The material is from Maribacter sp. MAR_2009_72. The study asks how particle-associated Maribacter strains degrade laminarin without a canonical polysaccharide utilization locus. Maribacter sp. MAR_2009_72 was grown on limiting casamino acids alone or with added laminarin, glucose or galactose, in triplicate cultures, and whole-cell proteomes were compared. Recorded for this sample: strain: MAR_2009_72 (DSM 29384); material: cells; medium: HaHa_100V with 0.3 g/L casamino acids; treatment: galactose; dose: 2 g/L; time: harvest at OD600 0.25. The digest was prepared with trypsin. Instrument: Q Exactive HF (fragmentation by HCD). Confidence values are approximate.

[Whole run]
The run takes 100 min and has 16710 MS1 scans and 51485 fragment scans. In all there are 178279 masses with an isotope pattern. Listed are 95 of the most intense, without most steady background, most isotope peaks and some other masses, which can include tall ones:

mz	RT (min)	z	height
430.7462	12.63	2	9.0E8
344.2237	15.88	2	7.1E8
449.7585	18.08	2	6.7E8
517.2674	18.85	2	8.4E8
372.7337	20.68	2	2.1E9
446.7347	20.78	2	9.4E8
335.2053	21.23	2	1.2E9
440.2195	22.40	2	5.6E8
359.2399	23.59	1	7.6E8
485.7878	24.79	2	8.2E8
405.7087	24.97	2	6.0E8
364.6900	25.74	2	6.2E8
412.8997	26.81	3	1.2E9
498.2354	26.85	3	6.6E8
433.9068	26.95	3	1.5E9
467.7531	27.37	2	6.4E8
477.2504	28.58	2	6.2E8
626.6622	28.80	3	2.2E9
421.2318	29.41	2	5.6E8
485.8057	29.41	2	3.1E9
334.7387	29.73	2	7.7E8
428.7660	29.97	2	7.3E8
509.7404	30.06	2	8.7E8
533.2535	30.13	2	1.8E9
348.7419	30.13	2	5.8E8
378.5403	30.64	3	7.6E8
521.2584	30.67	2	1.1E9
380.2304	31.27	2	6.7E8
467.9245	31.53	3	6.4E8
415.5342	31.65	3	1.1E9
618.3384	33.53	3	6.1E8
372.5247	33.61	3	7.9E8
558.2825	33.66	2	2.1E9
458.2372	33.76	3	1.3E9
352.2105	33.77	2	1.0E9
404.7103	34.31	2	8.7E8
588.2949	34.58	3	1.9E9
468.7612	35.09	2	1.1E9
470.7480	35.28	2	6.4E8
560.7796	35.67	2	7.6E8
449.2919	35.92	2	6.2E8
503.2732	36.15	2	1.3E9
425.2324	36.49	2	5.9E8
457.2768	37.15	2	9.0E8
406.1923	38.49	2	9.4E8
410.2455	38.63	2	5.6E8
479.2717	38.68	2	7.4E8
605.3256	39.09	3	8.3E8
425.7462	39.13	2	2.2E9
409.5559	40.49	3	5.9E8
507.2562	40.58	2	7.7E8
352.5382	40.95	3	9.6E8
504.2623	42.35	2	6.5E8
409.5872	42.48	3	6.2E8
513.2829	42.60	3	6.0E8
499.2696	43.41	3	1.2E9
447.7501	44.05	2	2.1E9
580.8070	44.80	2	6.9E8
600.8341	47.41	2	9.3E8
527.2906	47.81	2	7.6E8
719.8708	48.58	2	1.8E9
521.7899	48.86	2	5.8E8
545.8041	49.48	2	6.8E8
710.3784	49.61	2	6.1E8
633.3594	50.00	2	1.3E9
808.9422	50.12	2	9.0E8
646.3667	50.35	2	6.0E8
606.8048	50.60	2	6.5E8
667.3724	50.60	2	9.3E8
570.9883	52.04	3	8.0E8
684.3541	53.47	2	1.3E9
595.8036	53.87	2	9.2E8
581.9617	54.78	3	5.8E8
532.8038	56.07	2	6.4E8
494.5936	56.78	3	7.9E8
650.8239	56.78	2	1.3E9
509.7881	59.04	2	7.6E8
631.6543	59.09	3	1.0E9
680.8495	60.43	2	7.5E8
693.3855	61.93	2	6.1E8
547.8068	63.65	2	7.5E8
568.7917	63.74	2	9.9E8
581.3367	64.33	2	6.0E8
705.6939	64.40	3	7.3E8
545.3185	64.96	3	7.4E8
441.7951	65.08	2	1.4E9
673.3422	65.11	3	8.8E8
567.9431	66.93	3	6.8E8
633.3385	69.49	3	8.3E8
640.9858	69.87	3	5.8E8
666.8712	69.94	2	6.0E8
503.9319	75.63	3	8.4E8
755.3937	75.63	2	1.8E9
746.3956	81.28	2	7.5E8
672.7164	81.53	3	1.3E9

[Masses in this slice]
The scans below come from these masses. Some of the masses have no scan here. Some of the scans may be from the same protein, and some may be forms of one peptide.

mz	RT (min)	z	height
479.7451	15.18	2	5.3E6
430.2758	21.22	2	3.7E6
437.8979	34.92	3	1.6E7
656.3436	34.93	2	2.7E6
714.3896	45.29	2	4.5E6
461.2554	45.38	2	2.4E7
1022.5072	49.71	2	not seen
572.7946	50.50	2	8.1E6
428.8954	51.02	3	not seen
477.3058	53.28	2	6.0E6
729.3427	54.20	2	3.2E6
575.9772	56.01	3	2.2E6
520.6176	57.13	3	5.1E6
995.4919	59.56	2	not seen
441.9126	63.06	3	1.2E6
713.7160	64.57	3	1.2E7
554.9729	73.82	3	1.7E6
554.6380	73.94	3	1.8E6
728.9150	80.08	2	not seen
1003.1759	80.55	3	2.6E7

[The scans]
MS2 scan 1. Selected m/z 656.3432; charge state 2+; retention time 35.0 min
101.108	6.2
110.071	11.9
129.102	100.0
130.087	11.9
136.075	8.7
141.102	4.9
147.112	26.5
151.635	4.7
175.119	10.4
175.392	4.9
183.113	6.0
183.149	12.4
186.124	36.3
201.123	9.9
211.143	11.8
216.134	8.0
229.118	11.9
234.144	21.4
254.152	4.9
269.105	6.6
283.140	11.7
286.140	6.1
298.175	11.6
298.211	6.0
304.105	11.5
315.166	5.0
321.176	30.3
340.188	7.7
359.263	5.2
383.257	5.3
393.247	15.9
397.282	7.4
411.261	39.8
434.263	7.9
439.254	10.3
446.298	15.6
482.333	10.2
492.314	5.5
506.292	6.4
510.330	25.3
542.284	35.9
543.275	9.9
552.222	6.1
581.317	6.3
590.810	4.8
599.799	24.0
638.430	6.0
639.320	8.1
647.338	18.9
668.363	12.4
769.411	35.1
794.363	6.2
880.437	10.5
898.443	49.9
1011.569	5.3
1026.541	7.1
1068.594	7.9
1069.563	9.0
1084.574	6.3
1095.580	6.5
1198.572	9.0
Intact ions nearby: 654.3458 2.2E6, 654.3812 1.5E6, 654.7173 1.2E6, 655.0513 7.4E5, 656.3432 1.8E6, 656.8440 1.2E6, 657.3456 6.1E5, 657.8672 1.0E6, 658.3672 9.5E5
Proposed peptide: LDGKETSFLSSK [high]
Identified fragments: 147.112 = y(1) | 234.144 = y(2) | 321.176 = y(3) | 434.263 = y(4) | 668.363 = y(6) | 769.411 = y(7) | 898.443 = y(8) | 1026.541 = y(9) | 542.284 = y(10)^2 | 1198.572 = y(11) | 599.799 = y(11)^2 | 229.118 = b(2) | 286.140 = b(3) | 543.275 = b(5) | 129.102 = y(1)-H2O | 130.087 = y(1)-NH3 | 216.134 = y(2)-H2O | 880.437 = y(8)-H2O | 201.123 = a(2) | 647.338 = prec-H2O^2 | 186.124 = GK internal | 315.166 = GKE internal | 101.108 = K immonium

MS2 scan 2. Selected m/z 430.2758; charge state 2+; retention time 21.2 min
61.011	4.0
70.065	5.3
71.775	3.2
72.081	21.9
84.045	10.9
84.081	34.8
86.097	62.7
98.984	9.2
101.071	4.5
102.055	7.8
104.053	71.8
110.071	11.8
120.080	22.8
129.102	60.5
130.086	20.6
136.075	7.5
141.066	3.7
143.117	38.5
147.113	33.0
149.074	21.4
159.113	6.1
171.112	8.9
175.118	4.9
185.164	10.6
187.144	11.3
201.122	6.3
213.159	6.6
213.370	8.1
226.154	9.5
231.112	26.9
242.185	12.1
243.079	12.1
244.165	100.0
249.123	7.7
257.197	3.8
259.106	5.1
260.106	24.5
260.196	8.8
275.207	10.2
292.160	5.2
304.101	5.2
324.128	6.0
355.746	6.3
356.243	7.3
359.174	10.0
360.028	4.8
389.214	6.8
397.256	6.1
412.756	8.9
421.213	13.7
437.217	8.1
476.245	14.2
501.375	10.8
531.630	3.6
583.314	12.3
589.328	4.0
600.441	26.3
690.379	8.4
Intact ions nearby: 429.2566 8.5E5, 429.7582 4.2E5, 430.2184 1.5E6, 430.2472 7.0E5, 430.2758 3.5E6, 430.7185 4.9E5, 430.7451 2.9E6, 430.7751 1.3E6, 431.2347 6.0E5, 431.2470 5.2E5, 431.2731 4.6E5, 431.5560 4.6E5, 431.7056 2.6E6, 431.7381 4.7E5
Proposed peptide: MQVLLKK [very low]
Identified fragments: 147.113 = y(1) | 275.207 = y(2) | 501.375 = y(4) | 600.441 = y(5) | 260.106 = b(2) | 359.174 = b(3) | 129.102 = y(1)-H2O | 130.086 = y(1)-NH3 | 257.197 = y(2)-H2O | 356.243 = y(6)-NH3^2 | 243.079 = b(2)-NH3 | 72.081 = V immonium | 84.045 = Q-NH3 immonium | 84.081 = K-NH3 immonium | 86.097 = L/I immonium | 101.071 = Q immonium | 104.053 = M immonium

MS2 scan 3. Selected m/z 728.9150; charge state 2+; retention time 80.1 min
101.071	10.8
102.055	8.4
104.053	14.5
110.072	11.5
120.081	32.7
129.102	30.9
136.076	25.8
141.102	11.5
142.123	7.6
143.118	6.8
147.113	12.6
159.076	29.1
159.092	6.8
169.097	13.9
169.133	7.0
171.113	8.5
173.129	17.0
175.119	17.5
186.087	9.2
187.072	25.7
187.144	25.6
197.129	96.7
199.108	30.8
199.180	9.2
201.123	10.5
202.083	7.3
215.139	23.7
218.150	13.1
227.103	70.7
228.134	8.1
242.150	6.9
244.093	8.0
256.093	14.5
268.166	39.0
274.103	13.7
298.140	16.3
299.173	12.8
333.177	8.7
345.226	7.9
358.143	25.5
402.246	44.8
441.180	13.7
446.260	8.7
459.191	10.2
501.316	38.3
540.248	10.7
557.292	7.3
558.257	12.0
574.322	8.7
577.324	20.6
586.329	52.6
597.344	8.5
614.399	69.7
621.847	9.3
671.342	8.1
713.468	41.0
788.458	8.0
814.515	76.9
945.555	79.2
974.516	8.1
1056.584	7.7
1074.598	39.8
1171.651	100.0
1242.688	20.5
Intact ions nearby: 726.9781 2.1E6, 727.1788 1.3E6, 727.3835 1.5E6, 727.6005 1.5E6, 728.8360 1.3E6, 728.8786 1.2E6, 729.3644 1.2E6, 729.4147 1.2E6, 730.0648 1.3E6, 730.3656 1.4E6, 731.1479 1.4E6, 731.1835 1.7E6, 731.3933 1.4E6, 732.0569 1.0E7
Proposed peptide: LTAPEMTVLVGGLR [high]
Identified fragments: 175.119 = y(1) | 345.226 = y(3) | 402.246 = y(4) | 501.316 = y(5) | 614.399 = y(6) | 713.468 = y(7) | 814.515 = y(8) | 945.555 = y(9) | 1074.598 = y(10) | 1171.651 = y(11) | 586.329 = y(11)^2 | 1242.688 = y(12) | 621.847 = y(12)^2 | 215.139 = b(2) | 1056.584 = y(10)-H2O | 577.324 = y(11)-H2O^2 | 197.129 = b(2)-H2O | 268.166 = b(3)-H2O | 187.144 = a(2) | 141.102 = AP-CO internal | 143.118 = GL-CO internal | 169.097 = AP internal | 171.113 = GL internal | 173.129 = TV-CO internal | 199.108 = PE-CO internal | 201.123 = TV internal | 227.103 = PE internal | 228.134 = GGL internal | 298.140 = APE internal | 358.143 = PEM internal | 459.191 = PEMT internal | 558.257 = PEMTV internal | 671.342 = PEMTVL internal | 102.055 = E immonium | 104.053 = M immonium

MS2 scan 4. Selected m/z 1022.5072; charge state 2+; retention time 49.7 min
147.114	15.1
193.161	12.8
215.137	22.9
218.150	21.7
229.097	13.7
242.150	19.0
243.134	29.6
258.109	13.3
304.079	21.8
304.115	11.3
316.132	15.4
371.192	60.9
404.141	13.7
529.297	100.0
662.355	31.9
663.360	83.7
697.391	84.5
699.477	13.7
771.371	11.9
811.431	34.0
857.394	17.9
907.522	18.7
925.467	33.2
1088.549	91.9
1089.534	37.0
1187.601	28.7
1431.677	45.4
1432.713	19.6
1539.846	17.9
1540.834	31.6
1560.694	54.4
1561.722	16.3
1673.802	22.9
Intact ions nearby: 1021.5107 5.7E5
Proposed peptide: IEQLEDEVYNNPAPDVAK [fairly high]
Identified fragments: 147.114 = y(1) | 218.150 = y(2) | 529.297 = y(5) | 697.391 = y(7) | 811.431 = y(8) | 925.467 = y(9) | 1088.549 = y(10) | 1187.601 = y(11) | 1431.677 = y(13) | 1560.694 = y(14) | 1673.802 = y(15) | 243.134 = b(2) | 371.192 = b(3) | 857.394 = b(7) | 215.137 = a(2) | 242.150 = QL internal | 258.109 = EQ internal

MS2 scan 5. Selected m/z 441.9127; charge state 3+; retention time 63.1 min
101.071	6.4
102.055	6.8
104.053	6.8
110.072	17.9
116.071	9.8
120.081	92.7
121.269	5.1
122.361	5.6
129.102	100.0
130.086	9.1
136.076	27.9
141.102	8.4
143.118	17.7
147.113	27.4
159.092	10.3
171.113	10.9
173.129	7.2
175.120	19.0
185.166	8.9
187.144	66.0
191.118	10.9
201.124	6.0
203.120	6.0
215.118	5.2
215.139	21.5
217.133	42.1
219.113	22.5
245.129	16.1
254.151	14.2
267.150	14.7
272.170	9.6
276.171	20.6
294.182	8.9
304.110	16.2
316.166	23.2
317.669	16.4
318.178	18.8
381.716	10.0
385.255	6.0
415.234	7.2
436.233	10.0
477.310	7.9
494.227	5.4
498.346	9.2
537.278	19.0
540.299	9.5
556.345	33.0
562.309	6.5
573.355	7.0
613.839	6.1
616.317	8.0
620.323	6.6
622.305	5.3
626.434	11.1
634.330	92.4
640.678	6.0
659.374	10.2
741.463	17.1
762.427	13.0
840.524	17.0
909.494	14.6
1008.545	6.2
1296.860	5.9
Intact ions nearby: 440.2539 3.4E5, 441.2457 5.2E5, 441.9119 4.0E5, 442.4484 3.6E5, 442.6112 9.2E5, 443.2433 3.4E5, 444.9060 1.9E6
Proposed peptide: PFAVFKPTGFGR [high]
Identified fragments: 175.120 = y(1) | 436.233 = y(4) | 537.278 = y(5) | 634.330 = y(6) | 317.669 = y(6)^2 | 762.427 = y(7) | 381.716 = y(7)^2 | 909.494 = y(8) | 540.299 = y(10)^2 | 613.839 = y(11)^2 | 245.129 = b(2) | 316.166 = b(3) | 415.234 = b(4) | 616.317 = y(6)-H2O | 217.133 = a(2) | 120.081 = F immonium

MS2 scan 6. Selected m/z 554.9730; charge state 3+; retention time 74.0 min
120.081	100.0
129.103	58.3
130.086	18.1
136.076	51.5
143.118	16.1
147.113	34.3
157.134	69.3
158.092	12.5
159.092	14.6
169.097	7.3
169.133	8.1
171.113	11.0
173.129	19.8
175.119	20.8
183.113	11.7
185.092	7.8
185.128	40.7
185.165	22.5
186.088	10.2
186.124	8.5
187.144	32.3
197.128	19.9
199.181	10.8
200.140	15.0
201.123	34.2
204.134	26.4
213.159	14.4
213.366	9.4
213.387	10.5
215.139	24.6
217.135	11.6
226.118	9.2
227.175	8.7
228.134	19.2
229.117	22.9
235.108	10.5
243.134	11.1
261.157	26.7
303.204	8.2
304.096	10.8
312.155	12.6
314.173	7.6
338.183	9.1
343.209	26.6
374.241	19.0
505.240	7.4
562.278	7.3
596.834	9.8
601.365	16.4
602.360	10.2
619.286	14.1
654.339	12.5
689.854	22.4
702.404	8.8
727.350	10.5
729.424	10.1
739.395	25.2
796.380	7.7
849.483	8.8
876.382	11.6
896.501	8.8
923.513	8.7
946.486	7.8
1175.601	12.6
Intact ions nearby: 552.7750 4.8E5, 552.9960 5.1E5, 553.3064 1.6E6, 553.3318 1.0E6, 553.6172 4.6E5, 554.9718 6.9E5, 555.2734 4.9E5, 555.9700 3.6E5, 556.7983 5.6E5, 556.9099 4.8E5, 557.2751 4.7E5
Proposed peptide: ALVADMLDRFNIVGK selected as M+1 [high]
Protein: ABC-type lipoprotein export system, ATPase component (SAMN05192540_0749, A0A1H4K5P2, Maribacter dokdonensis)
Identified fragments: 147.113 = y(1) | 204.134 = y(2) | 303.204 = y(3) | 596.834 = y(10)^2 | 654.339 = y(11)^2 | 689.854 = y(12)^2 | 739.395 = y(13)^2 | 185.128 = b(2) | 129.103 = y(1)-H2O | 130.086 = y(1)-NH3 | 186.124 = y(2)-H2O | 1175.601 = y(10)-NH3 | 157.134 = a(2) | 120.081 = F immonium

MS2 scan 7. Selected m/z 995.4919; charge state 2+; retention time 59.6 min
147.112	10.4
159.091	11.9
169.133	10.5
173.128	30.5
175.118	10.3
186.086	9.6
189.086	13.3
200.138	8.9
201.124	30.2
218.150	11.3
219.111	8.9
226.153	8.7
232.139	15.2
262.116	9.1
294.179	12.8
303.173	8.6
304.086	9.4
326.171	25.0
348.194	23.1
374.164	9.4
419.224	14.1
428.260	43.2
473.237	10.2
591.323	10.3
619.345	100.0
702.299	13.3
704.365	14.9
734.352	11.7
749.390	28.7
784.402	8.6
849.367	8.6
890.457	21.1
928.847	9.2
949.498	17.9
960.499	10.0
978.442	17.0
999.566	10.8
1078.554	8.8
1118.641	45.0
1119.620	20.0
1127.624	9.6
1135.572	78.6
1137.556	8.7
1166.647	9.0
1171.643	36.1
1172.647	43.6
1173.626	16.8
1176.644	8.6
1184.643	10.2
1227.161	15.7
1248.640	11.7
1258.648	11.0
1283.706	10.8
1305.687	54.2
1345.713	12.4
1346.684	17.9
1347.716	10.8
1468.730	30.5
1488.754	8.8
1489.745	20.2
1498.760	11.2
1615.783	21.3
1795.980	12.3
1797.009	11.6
Proposed peptide: STGQFYGIGESIGTYPVGR selected as M+1 [fairly high]
Identified fragments: 175.118 = y(1) | 232.139 = y(2) | 428.260 = y(4) | 591.323 = y(5) | 749.390 = y(7) | 949.498 = y(9) | 1078.554 = y(10) | 1135.572 = y(11) | 1248.640 = y(12) | 1305.687 = y(13) | 1468.730 = y(14) | 1615.783 = y(15) | 189.086 = b(2) | 374.164 = b(4)

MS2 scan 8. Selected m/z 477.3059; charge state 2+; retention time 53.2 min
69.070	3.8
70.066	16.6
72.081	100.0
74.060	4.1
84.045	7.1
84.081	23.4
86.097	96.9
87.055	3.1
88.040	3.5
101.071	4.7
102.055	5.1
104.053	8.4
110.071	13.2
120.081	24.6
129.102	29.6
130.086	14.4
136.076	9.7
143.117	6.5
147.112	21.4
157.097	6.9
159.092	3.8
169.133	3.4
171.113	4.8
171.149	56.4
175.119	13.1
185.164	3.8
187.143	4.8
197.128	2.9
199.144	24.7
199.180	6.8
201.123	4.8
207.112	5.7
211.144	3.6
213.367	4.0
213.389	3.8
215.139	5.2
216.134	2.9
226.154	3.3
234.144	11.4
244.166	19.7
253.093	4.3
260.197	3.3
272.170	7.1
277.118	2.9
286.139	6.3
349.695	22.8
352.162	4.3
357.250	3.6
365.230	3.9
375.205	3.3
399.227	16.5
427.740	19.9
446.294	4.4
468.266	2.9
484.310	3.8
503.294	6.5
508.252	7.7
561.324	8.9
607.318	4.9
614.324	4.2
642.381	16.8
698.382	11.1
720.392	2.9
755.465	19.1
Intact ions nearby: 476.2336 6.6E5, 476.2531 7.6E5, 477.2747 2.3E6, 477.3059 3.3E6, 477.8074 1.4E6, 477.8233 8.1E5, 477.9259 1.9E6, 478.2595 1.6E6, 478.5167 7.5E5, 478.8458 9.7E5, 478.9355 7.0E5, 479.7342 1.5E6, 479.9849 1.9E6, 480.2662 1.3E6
Proposed peptide: VVIGLDLPK [medium]
Identified fragments: 147.112 = y(1) | 244.166 = y(2) | 357.250 = y(3) | 642.381 = y(6) | 755.465 = y(7) | 199.144 = b(2) | 129.102 = y(1)-H2O | 130.086 = y(1)-NH3 | 226.154 = y(2)-H2O | 171.149 = a(2) | 143.117 = IG-CO internal | 171.113 = IG internal | 211.144 = LP internal | 286.139 = GLD internal | 399.227 = IGLD internal | 70.066 = P immonium | 72.081 = V immonium | 84.081 = K-NH3 immonium | 86.097 = L/I immonium | 88.040 = D immonium

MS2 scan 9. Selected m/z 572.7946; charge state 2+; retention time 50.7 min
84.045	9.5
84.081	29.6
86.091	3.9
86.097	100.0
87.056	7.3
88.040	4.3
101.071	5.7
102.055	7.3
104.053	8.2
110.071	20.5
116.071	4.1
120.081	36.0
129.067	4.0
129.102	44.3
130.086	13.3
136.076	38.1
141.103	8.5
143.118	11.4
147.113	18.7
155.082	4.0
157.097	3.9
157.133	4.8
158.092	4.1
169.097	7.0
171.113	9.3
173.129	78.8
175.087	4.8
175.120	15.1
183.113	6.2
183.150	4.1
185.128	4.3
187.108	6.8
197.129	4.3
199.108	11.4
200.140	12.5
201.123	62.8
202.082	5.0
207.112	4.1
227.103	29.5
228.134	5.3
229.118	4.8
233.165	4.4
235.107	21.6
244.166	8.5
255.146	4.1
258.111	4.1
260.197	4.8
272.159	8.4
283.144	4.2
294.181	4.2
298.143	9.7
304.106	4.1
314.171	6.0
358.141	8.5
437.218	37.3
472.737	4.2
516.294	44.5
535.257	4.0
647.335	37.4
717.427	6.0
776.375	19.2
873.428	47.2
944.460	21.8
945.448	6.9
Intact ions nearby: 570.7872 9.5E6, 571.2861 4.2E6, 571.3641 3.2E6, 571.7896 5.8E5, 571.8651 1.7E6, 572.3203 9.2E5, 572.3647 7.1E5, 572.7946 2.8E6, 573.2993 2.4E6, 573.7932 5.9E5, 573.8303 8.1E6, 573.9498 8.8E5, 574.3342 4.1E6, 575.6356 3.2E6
Proposed peptide: SIAPEMPFPR [fairly high]; else SLAPEMPFPR [very low]
Protein: D-serine deaminase, pyridoxal phosphate-dependent (SAMN05192545_3826, A0ABY0UZY1, Maribacter dokdonensis)
Identified fragments for the leading candidate: 175.120 = y(1) | 516.294 = y(4) | 647.335 = y(5) | 776.375 = y(6) | 437.218 = y(7)^2 | 944.460 = y(8) | 472.737 = y(8)^2 | 201.123 = b(2) | 272.159 = b(3) | 158.092 = y(1)-NH3 | 255.146 = y(2)-NH3 | 183.113 = b(2)-H2O | 173.129 = a(2) | 244.166 = a(3) | 141.103 = AP-CO internal | 157.133 = IA-CO internal | 169.097 = AP internal | 185.128 = IA internal | 199.108 = PE-CO internal | 227.103 = PE internal | 358.141 = PEM internal | 84.045 = E-H2O immonium | 86.097 = L/I immonium | 102.055 = E immonium | 104.053 = M immonium | 120.081 = F immonium

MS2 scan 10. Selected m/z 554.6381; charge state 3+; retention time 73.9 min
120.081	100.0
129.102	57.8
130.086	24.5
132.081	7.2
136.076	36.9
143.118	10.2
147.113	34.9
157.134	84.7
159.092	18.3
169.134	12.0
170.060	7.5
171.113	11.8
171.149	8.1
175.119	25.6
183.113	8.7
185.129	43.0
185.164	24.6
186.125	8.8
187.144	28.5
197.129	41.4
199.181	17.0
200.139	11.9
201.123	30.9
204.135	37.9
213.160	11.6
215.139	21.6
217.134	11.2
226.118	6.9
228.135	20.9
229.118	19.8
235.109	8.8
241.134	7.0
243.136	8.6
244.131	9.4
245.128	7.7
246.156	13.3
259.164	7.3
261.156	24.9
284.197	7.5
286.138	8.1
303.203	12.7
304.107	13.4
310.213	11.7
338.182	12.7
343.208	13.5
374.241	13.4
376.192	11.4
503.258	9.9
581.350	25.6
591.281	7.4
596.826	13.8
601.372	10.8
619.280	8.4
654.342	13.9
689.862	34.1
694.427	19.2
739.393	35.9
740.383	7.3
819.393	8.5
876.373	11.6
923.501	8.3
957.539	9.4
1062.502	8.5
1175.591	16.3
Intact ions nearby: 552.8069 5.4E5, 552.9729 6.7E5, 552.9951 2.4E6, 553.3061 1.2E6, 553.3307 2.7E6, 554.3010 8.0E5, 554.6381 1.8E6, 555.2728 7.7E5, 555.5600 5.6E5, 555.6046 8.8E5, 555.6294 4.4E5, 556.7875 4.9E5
Proposed peptide: ALVADMLDRFNIVGK [high]
Protein: ABC-type lipoprotein export system, ATPase component (SAMN05192540_0749, A0A1H4K5P2, Maribacter dokdonensis)
Identified fragments: 147.113 = y(1) | 204.135 = y(2) | 303.203 = y(3) | 596.826 = y(10)^2 | 654.342 = y(11)^2 | 689.862 = y(12)^2 | 739.393 = y(13)^2 | 185.129 = b(2) | 284.197 = b(3) | 129.102 = y(1)-H2O | 130.086 = y(1)-NH3 | 186.125 = y(2)-H2O | 157.134 = a(2) | 286.138 = VAD internal | 120.081 = F immonium

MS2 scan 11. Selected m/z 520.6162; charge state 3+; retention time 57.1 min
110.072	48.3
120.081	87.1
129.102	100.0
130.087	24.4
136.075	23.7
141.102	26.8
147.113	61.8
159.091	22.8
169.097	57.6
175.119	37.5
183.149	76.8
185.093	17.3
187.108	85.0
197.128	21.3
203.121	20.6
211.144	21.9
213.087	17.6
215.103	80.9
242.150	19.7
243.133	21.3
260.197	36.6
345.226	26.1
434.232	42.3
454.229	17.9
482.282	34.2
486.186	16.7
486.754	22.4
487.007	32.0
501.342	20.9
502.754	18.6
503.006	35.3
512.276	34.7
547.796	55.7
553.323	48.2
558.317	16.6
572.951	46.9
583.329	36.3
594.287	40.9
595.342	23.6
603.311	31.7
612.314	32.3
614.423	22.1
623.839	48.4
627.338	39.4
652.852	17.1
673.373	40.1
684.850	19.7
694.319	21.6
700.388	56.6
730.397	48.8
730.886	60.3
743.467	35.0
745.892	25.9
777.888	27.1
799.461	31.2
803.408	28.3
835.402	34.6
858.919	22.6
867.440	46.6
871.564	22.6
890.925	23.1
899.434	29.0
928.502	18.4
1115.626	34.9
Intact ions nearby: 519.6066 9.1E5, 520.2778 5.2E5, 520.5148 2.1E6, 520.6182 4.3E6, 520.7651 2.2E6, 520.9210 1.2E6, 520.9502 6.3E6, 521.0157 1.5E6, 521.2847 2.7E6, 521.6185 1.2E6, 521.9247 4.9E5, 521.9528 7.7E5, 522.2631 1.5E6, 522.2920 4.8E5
Proposed peptide: VDVMDEKELLQLK [high]
Identified fragments: 147.113 = y(1) | 260.197 = y(2) | 501.342 = y(4) | 614.423 = y(5) | 743.467 = y(6) | 871.564 = y(7) | 1115.626 = y(9) | 558.317 = y(9)^2 | 623.839 = y(10)^2 | 673.373 = y(11)^2 | 730.886 = y(12)^2 | 215.103 = b(2) | 129.102 = y(1)-H2O | 130.087 = y(1)-NH3 | 187.108 = a(2)

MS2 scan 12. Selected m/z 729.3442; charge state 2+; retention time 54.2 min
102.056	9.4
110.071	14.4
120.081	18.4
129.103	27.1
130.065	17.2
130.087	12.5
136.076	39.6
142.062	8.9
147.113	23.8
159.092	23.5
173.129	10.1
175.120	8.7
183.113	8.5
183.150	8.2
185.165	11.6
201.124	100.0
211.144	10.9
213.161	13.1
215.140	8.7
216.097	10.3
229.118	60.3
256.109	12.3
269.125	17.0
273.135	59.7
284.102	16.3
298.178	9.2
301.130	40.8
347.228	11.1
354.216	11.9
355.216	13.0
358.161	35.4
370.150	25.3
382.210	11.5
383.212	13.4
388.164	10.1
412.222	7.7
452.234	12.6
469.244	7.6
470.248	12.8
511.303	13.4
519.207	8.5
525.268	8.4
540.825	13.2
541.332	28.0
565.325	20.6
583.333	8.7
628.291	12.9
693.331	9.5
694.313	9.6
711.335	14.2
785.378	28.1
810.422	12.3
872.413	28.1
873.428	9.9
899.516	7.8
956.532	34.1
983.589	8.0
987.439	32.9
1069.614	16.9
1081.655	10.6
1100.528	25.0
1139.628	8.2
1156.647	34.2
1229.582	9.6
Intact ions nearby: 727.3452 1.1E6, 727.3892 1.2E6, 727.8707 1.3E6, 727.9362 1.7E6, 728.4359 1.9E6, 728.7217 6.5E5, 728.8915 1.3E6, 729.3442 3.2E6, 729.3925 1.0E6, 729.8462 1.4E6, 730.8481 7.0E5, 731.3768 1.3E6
Proposed peptide: DLELDSPYNTYK [high]
Identified fragments: 147.113 = y(1) | 525.268 = y(4) | 785.378 = y(6) | 872.413 = y(7) | 987.439 = y(8) | 1100.528 = y(9) | 1229.582 = y(10) | 229.118 = b(2) | 358.161 = b(3) | 129.103 = y(1)-H2O | 130.087 = y(1)-NH3 | 201.124 = a(2) | 102.056 = E immonium | 136.076 = Y immonium
Looks chimeric with: NWSLGFQINHIK/2 at m/z 728.89, with 301.130 = b(2) | 388.164 = b(3) | 511.303 = y(4) | 899.516 = y(7) | 956.532 = y(8) | 1069.614 = y(9) | 1156.647 = y(10)

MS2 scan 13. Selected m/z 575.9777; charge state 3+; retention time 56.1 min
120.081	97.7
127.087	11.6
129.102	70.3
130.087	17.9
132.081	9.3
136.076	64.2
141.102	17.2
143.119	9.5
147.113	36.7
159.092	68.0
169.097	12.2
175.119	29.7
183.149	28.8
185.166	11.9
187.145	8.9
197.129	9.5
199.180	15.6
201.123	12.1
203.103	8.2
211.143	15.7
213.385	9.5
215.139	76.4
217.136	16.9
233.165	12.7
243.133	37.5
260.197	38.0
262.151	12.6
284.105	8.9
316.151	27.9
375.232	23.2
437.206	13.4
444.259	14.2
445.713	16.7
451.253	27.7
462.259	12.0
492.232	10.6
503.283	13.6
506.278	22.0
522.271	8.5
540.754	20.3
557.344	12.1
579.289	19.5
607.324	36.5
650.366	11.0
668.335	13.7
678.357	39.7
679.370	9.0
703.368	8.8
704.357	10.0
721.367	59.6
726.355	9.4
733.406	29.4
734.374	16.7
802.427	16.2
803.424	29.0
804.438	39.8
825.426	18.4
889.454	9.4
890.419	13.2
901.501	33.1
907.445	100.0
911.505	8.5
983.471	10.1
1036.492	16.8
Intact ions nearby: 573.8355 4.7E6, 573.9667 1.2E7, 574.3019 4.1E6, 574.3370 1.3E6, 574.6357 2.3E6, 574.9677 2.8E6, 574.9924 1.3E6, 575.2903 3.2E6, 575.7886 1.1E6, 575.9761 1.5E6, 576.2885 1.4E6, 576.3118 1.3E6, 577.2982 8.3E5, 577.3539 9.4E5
Proposed peptide: N[Deamidated]GHVLGVFPAGEVSTIK [fairly high]
Identified fragments: 147.113 = y(1) | 260.197 = y(2) | 733.406 = y(7) | 901.501 = y(9) | 451.253 = y(9)^2 | 522.271 = b(5) | 579.289 = b(6) | 678.357 = b(7) | 825.426 = b(8) | 129.102 = y(1)-H2O | 130.087 = y(1)-NH3 | 650.366 = y(13)-H2O^2 | 316.151 = EVS internal | 120.081 = F immonium

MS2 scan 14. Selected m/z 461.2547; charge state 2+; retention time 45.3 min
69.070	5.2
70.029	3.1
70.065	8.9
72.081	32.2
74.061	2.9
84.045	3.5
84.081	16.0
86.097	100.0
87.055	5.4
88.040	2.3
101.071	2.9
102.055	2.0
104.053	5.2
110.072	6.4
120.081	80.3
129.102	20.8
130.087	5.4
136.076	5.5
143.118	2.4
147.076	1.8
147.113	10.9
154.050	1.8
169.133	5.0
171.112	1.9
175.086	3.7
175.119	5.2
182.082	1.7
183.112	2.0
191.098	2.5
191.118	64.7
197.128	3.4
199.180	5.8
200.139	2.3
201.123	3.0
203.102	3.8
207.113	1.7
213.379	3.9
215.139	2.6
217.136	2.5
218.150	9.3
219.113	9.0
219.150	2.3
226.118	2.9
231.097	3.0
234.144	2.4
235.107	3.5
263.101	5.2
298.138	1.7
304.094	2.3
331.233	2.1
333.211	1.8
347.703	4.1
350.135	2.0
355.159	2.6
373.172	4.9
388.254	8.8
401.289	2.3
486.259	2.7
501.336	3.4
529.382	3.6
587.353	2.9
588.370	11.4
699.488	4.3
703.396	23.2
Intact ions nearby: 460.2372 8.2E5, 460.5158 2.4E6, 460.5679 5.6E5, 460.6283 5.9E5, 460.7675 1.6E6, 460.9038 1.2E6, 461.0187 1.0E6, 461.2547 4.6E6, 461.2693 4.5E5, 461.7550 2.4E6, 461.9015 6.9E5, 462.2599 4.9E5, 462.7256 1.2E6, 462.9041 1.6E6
Proposed peptide: AFDSLGLAK [high]
Identified fragments: 147.113 = y(1) | 218.150 = y(2) | 331.233 = y(3) | 388.254 = y(4) | 501.336 = y(5) | 588.370 = y(6) | 703.396 = y(7) | 219.113 = b(2) | 129.102 = y(1)-H2O | 130.087 = y(1)-NH3 | 200.139 = y(2)-H2O | 201.123 = y(2)-NH3 | 191.118 = a(2) | 143.118 = LG-CO internal | 171.112 = LG internal | 235.107 = FD-CO internal | 263.101 = FD internal | 350.135 = FDS internal | 373.172 = DSLG internal | 84.081 = K-NH3 immonium | 86.097 = L/I immonium | 88.040 = D immonium | 120.081 = F immonium

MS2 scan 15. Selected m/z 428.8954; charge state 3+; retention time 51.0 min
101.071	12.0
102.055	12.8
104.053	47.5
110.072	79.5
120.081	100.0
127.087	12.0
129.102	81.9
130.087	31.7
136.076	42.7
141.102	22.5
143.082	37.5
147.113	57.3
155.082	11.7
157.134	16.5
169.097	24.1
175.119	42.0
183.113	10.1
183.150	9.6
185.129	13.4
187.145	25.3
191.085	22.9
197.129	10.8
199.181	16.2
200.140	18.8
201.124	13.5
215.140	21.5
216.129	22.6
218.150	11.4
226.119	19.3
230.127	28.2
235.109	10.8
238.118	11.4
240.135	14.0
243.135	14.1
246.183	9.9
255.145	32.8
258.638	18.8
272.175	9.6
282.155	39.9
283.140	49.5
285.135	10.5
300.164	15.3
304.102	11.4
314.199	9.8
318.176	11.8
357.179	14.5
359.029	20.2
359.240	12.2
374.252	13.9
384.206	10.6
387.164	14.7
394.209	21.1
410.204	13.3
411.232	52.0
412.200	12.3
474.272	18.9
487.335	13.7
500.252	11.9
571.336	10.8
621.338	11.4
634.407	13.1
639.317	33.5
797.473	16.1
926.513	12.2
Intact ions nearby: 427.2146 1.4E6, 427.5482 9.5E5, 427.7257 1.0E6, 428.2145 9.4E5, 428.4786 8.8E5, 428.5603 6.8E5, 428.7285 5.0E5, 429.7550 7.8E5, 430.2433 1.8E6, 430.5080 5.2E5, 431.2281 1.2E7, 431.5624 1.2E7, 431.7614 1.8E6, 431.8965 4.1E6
Proposed peptide: MNLEYFIAKR [high]
Protein: Lipoprotein-releasing system permease protein (SAMN05192545_2600, A0ABY0UQB8, Maribacter dokdonensis)
Identified fragments: 175.119 = y(1) | 374.252 = y(3) | 487.335 = y(4) | 634.407 = y(5) | 797.473 = y(6) | 926.513 = y(7) | 357.179 = NLE internal | 102.055 = E immonium | 104.053 = M immonium | 120.081 = F immonium | 136.076 = Y immonium

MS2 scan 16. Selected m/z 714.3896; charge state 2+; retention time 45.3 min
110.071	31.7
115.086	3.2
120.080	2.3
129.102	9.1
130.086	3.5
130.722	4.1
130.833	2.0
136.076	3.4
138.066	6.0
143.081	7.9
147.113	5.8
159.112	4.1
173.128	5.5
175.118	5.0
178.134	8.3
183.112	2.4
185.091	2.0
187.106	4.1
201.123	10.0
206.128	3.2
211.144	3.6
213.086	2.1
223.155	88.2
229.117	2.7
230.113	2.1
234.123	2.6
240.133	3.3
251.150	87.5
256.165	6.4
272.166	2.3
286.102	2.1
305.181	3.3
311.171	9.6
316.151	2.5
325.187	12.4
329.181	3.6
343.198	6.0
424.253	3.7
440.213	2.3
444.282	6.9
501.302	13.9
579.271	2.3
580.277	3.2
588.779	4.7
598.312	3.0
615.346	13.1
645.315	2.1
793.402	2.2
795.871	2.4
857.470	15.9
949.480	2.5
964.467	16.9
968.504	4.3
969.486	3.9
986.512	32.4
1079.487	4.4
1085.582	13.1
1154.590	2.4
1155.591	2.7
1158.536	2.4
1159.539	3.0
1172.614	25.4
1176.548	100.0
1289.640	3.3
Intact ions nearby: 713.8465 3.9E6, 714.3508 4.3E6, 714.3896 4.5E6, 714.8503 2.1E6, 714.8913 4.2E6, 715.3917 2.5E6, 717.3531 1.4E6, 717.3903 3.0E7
Proposed peptide: none found

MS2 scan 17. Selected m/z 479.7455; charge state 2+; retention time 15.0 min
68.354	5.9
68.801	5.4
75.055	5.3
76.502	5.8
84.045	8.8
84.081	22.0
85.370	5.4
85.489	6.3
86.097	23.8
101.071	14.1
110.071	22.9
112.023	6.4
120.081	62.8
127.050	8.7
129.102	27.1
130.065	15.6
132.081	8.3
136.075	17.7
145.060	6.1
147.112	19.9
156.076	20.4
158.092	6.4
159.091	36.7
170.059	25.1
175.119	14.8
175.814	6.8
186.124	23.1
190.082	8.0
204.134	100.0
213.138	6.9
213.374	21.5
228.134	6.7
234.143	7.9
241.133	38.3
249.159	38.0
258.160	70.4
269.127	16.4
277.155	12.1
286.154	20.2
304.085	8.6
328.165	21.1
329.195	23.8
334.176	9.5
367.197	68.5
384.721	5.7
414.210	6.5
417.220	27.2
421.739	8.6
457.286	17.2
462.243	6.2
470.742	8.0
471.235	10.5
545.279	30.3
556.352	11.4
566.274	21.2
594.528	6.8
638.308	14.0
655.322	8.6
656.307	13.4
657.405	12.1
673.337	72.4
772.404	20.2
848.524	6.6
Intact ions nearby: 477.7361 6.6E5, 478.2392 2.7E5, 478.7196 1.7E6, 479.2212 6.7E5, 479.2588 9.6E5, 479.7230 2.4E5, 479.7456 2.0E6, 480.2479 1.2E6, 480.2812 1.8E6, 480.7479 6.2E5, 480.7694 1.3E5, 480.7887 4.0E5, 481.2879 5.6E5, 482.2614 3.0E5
Proposed peptide: WVQQGGQR [high]
Protein: ABC-type lipoprotein export system, ATPase component (SAMN05192540_0749, A0A1H4K5P2, Maribacter dokdonensis)
Identified fragments: 175.119 = y(1) | 417.220 = y(4) | 545.279 = y(5) | 673.337 = y(6) | 772.404 = y(7) | 286.154 = b(2) | 414.210 = b(3) | 656.307 = b(6) | 158.092 = y(1)-NH3 | 638.308 = b(6)-H2O | 258.160 = a(2) | 470.742 = prec-H2O^2 | 471.235 = prec-NH3^2 | 84.045 = Q-NH3 immonium | 101.071 = Q immonium | 159.091 = W immonium

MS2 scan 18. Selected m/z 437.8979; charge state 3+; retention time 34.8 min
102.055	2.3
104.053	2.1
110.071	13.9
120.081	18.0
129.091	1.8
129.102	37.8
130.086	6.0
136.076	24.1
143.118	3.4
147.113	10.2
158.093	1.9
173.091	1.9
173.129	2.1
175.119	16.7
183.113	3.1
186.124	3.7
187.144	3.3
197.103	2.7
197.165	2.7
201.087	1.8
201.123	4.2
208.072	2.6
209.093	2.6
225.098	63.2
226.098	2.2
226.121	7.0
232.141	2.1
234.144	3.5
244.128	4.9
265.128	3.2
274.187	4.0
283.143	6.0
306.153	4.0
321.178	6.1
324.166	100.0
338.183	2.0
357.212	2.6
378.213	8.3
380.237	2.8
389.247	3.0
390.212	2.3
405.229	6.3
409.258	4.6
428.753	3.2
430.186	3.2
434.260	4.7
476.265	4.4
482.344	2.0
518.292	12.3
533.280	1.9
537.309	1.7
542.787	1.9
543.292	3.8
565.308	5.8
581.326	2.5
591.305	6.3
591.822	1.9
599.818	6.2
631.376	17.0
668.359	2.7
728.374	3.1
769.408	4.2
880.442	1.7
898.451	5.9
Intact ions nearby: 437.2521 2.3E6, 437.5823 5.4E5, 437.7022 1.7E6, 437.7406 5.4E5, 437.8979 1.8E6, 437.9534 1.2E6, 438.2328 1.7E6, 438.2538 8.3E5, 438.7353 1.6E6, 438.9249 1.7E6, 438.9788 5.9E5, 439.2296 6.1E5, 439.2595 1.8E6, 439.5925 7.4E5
The same neutral mass as scan 1, at another charge and at about the same time. Shared peaks include scan 1's y(1), y(2), y(3), y(4), y(6), y(7) and y(8).
Proposed peptide: LDGKETSFLSSK [fairly high]
Identified fragments: 147.113 = y(1) | 234.144 = y(2) | 321.178 = y(3) | 434.260 = y(4) | 581.326 = y(5) | 668.359 = y(6) | 769.408 = y(7) | 898.451 = y(8) | 129.102 = y(1)-H2O | 130.086 = y(1)-NH3 | 880.442 = y(8)-H2O | 533.280 = y(10)-H2O^2 | 201.123 = a(2) | 102.055 = E immonium | 120.081 = F immonium

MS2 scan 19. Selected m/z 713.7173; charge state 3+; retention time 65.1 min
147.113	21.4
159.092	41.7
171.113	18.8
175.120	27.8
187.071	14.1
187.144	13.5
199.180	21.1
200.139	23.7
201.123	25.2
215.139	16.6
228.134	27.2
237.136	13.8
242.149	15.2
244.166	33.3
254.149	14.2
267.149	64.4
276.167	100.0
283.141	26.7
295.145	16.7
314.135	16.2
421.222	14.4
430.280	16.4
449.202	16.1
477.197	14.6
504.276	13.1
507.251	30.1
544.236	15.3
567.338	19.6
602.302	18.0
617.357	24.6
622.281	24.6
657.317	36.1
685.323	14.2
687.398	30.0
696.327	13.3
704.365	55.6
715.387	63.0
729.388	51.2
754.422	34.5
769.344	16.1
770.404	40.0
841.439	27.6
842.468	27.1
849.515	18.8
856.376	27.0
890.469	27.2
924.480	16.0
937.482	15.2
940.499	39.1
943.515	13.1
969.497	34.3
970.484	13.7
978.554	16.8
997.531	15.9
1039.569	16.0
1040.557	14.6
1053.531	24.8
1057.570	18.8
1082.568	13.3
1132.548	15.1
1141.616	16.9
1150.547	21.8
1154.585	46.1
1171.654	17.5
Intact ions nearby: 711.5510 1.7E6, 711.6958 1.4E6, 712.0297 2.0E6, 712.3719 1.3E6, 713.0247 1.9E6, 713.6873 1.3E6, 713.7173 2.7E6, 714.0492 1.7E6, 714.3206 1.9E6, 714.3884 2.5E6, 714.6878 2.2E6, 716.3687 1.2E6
Proposed peptide: HFQMLLAQLNTIGNATAAPK [high]
Identified fragments: 147.113 = y(1) | 244.166 = y(2) | 729.388 = y(8) | 842.468 = y(9) | 943.515 = y(10) | 1057.570 = y(11) | 544.236 = b(4) | 657.317 = b(5) | 770.404 = b(6) | 841.439 = b(7) | 421.222 = b(7)^2 | 969.497 = b(8) | 1082.568 = b(9)

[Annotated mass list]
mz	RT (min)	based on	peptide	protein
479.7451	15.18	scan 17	WVQQGGQR	ABC-type lipoprotein export system, ATPase component (A0A1H4K5P2)
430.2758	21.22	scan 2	MQVLLKK (only a guess)	-
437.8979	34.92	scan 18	LDGKETSFLSSK	-
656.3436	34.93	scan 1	LDGKETSFLSSK	-
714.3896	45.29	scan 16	not assigned	-
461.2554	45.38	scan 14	AFDSLGLAK	-
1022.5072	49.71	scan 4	IEQLEDEVYNNPAPDVAK	-
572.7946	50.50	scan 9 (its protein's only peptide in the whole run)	SIAPEMPFPR	D-serine deaminase, pyridoxal phosphate-dependent (A0ABY0UZY1) (rests on one peptide)
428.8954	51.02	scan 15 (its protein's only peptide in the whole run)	MNLEYFIAKR	Lipoprotein-releasing system permease protein (A0ABY0UQB8) (rests on one peptide)
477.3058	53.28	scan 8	VVIGLDLPK (uncertain)	-
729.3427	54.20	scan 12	DLELDSPYNTYK	-
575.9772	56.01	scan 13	N[Deamidated]GHVLGVFPAGEVSTIK	-
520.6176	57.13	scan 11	VDVMDEKELLQLK	-
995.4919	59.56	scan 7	STGQFYGIGESIGTYPVGR selected as M+1	-
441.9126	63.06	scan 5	PFAVFKPTGFGR	-
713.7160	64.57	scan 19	HFQMLLAQLNTIGNATAAPK	-
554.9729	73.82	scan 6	ALVADMLDRFNIVGK selected as M+1	ABC-type lipoprotein export system, ATPase component (A0A1H4K5P2)
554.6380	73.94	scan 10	ALVADMLDRFNIVGK	ABC-type lipoprotein export system, ATPase component (A0A1H4K5P2)
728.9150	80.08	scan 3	LTAPEMTVLVGGLR	-
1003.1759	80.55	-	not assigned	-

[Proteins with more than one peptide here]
- Scans 6, 10 and 17: 2 peptides of ABC-type lipoprotein export system, ATPase component (SAMN05192540_0749, A0A1H4K5P2, Maribacter dokdonensis). These scans cover residues 11-18 and 121-135 of its 221 residues.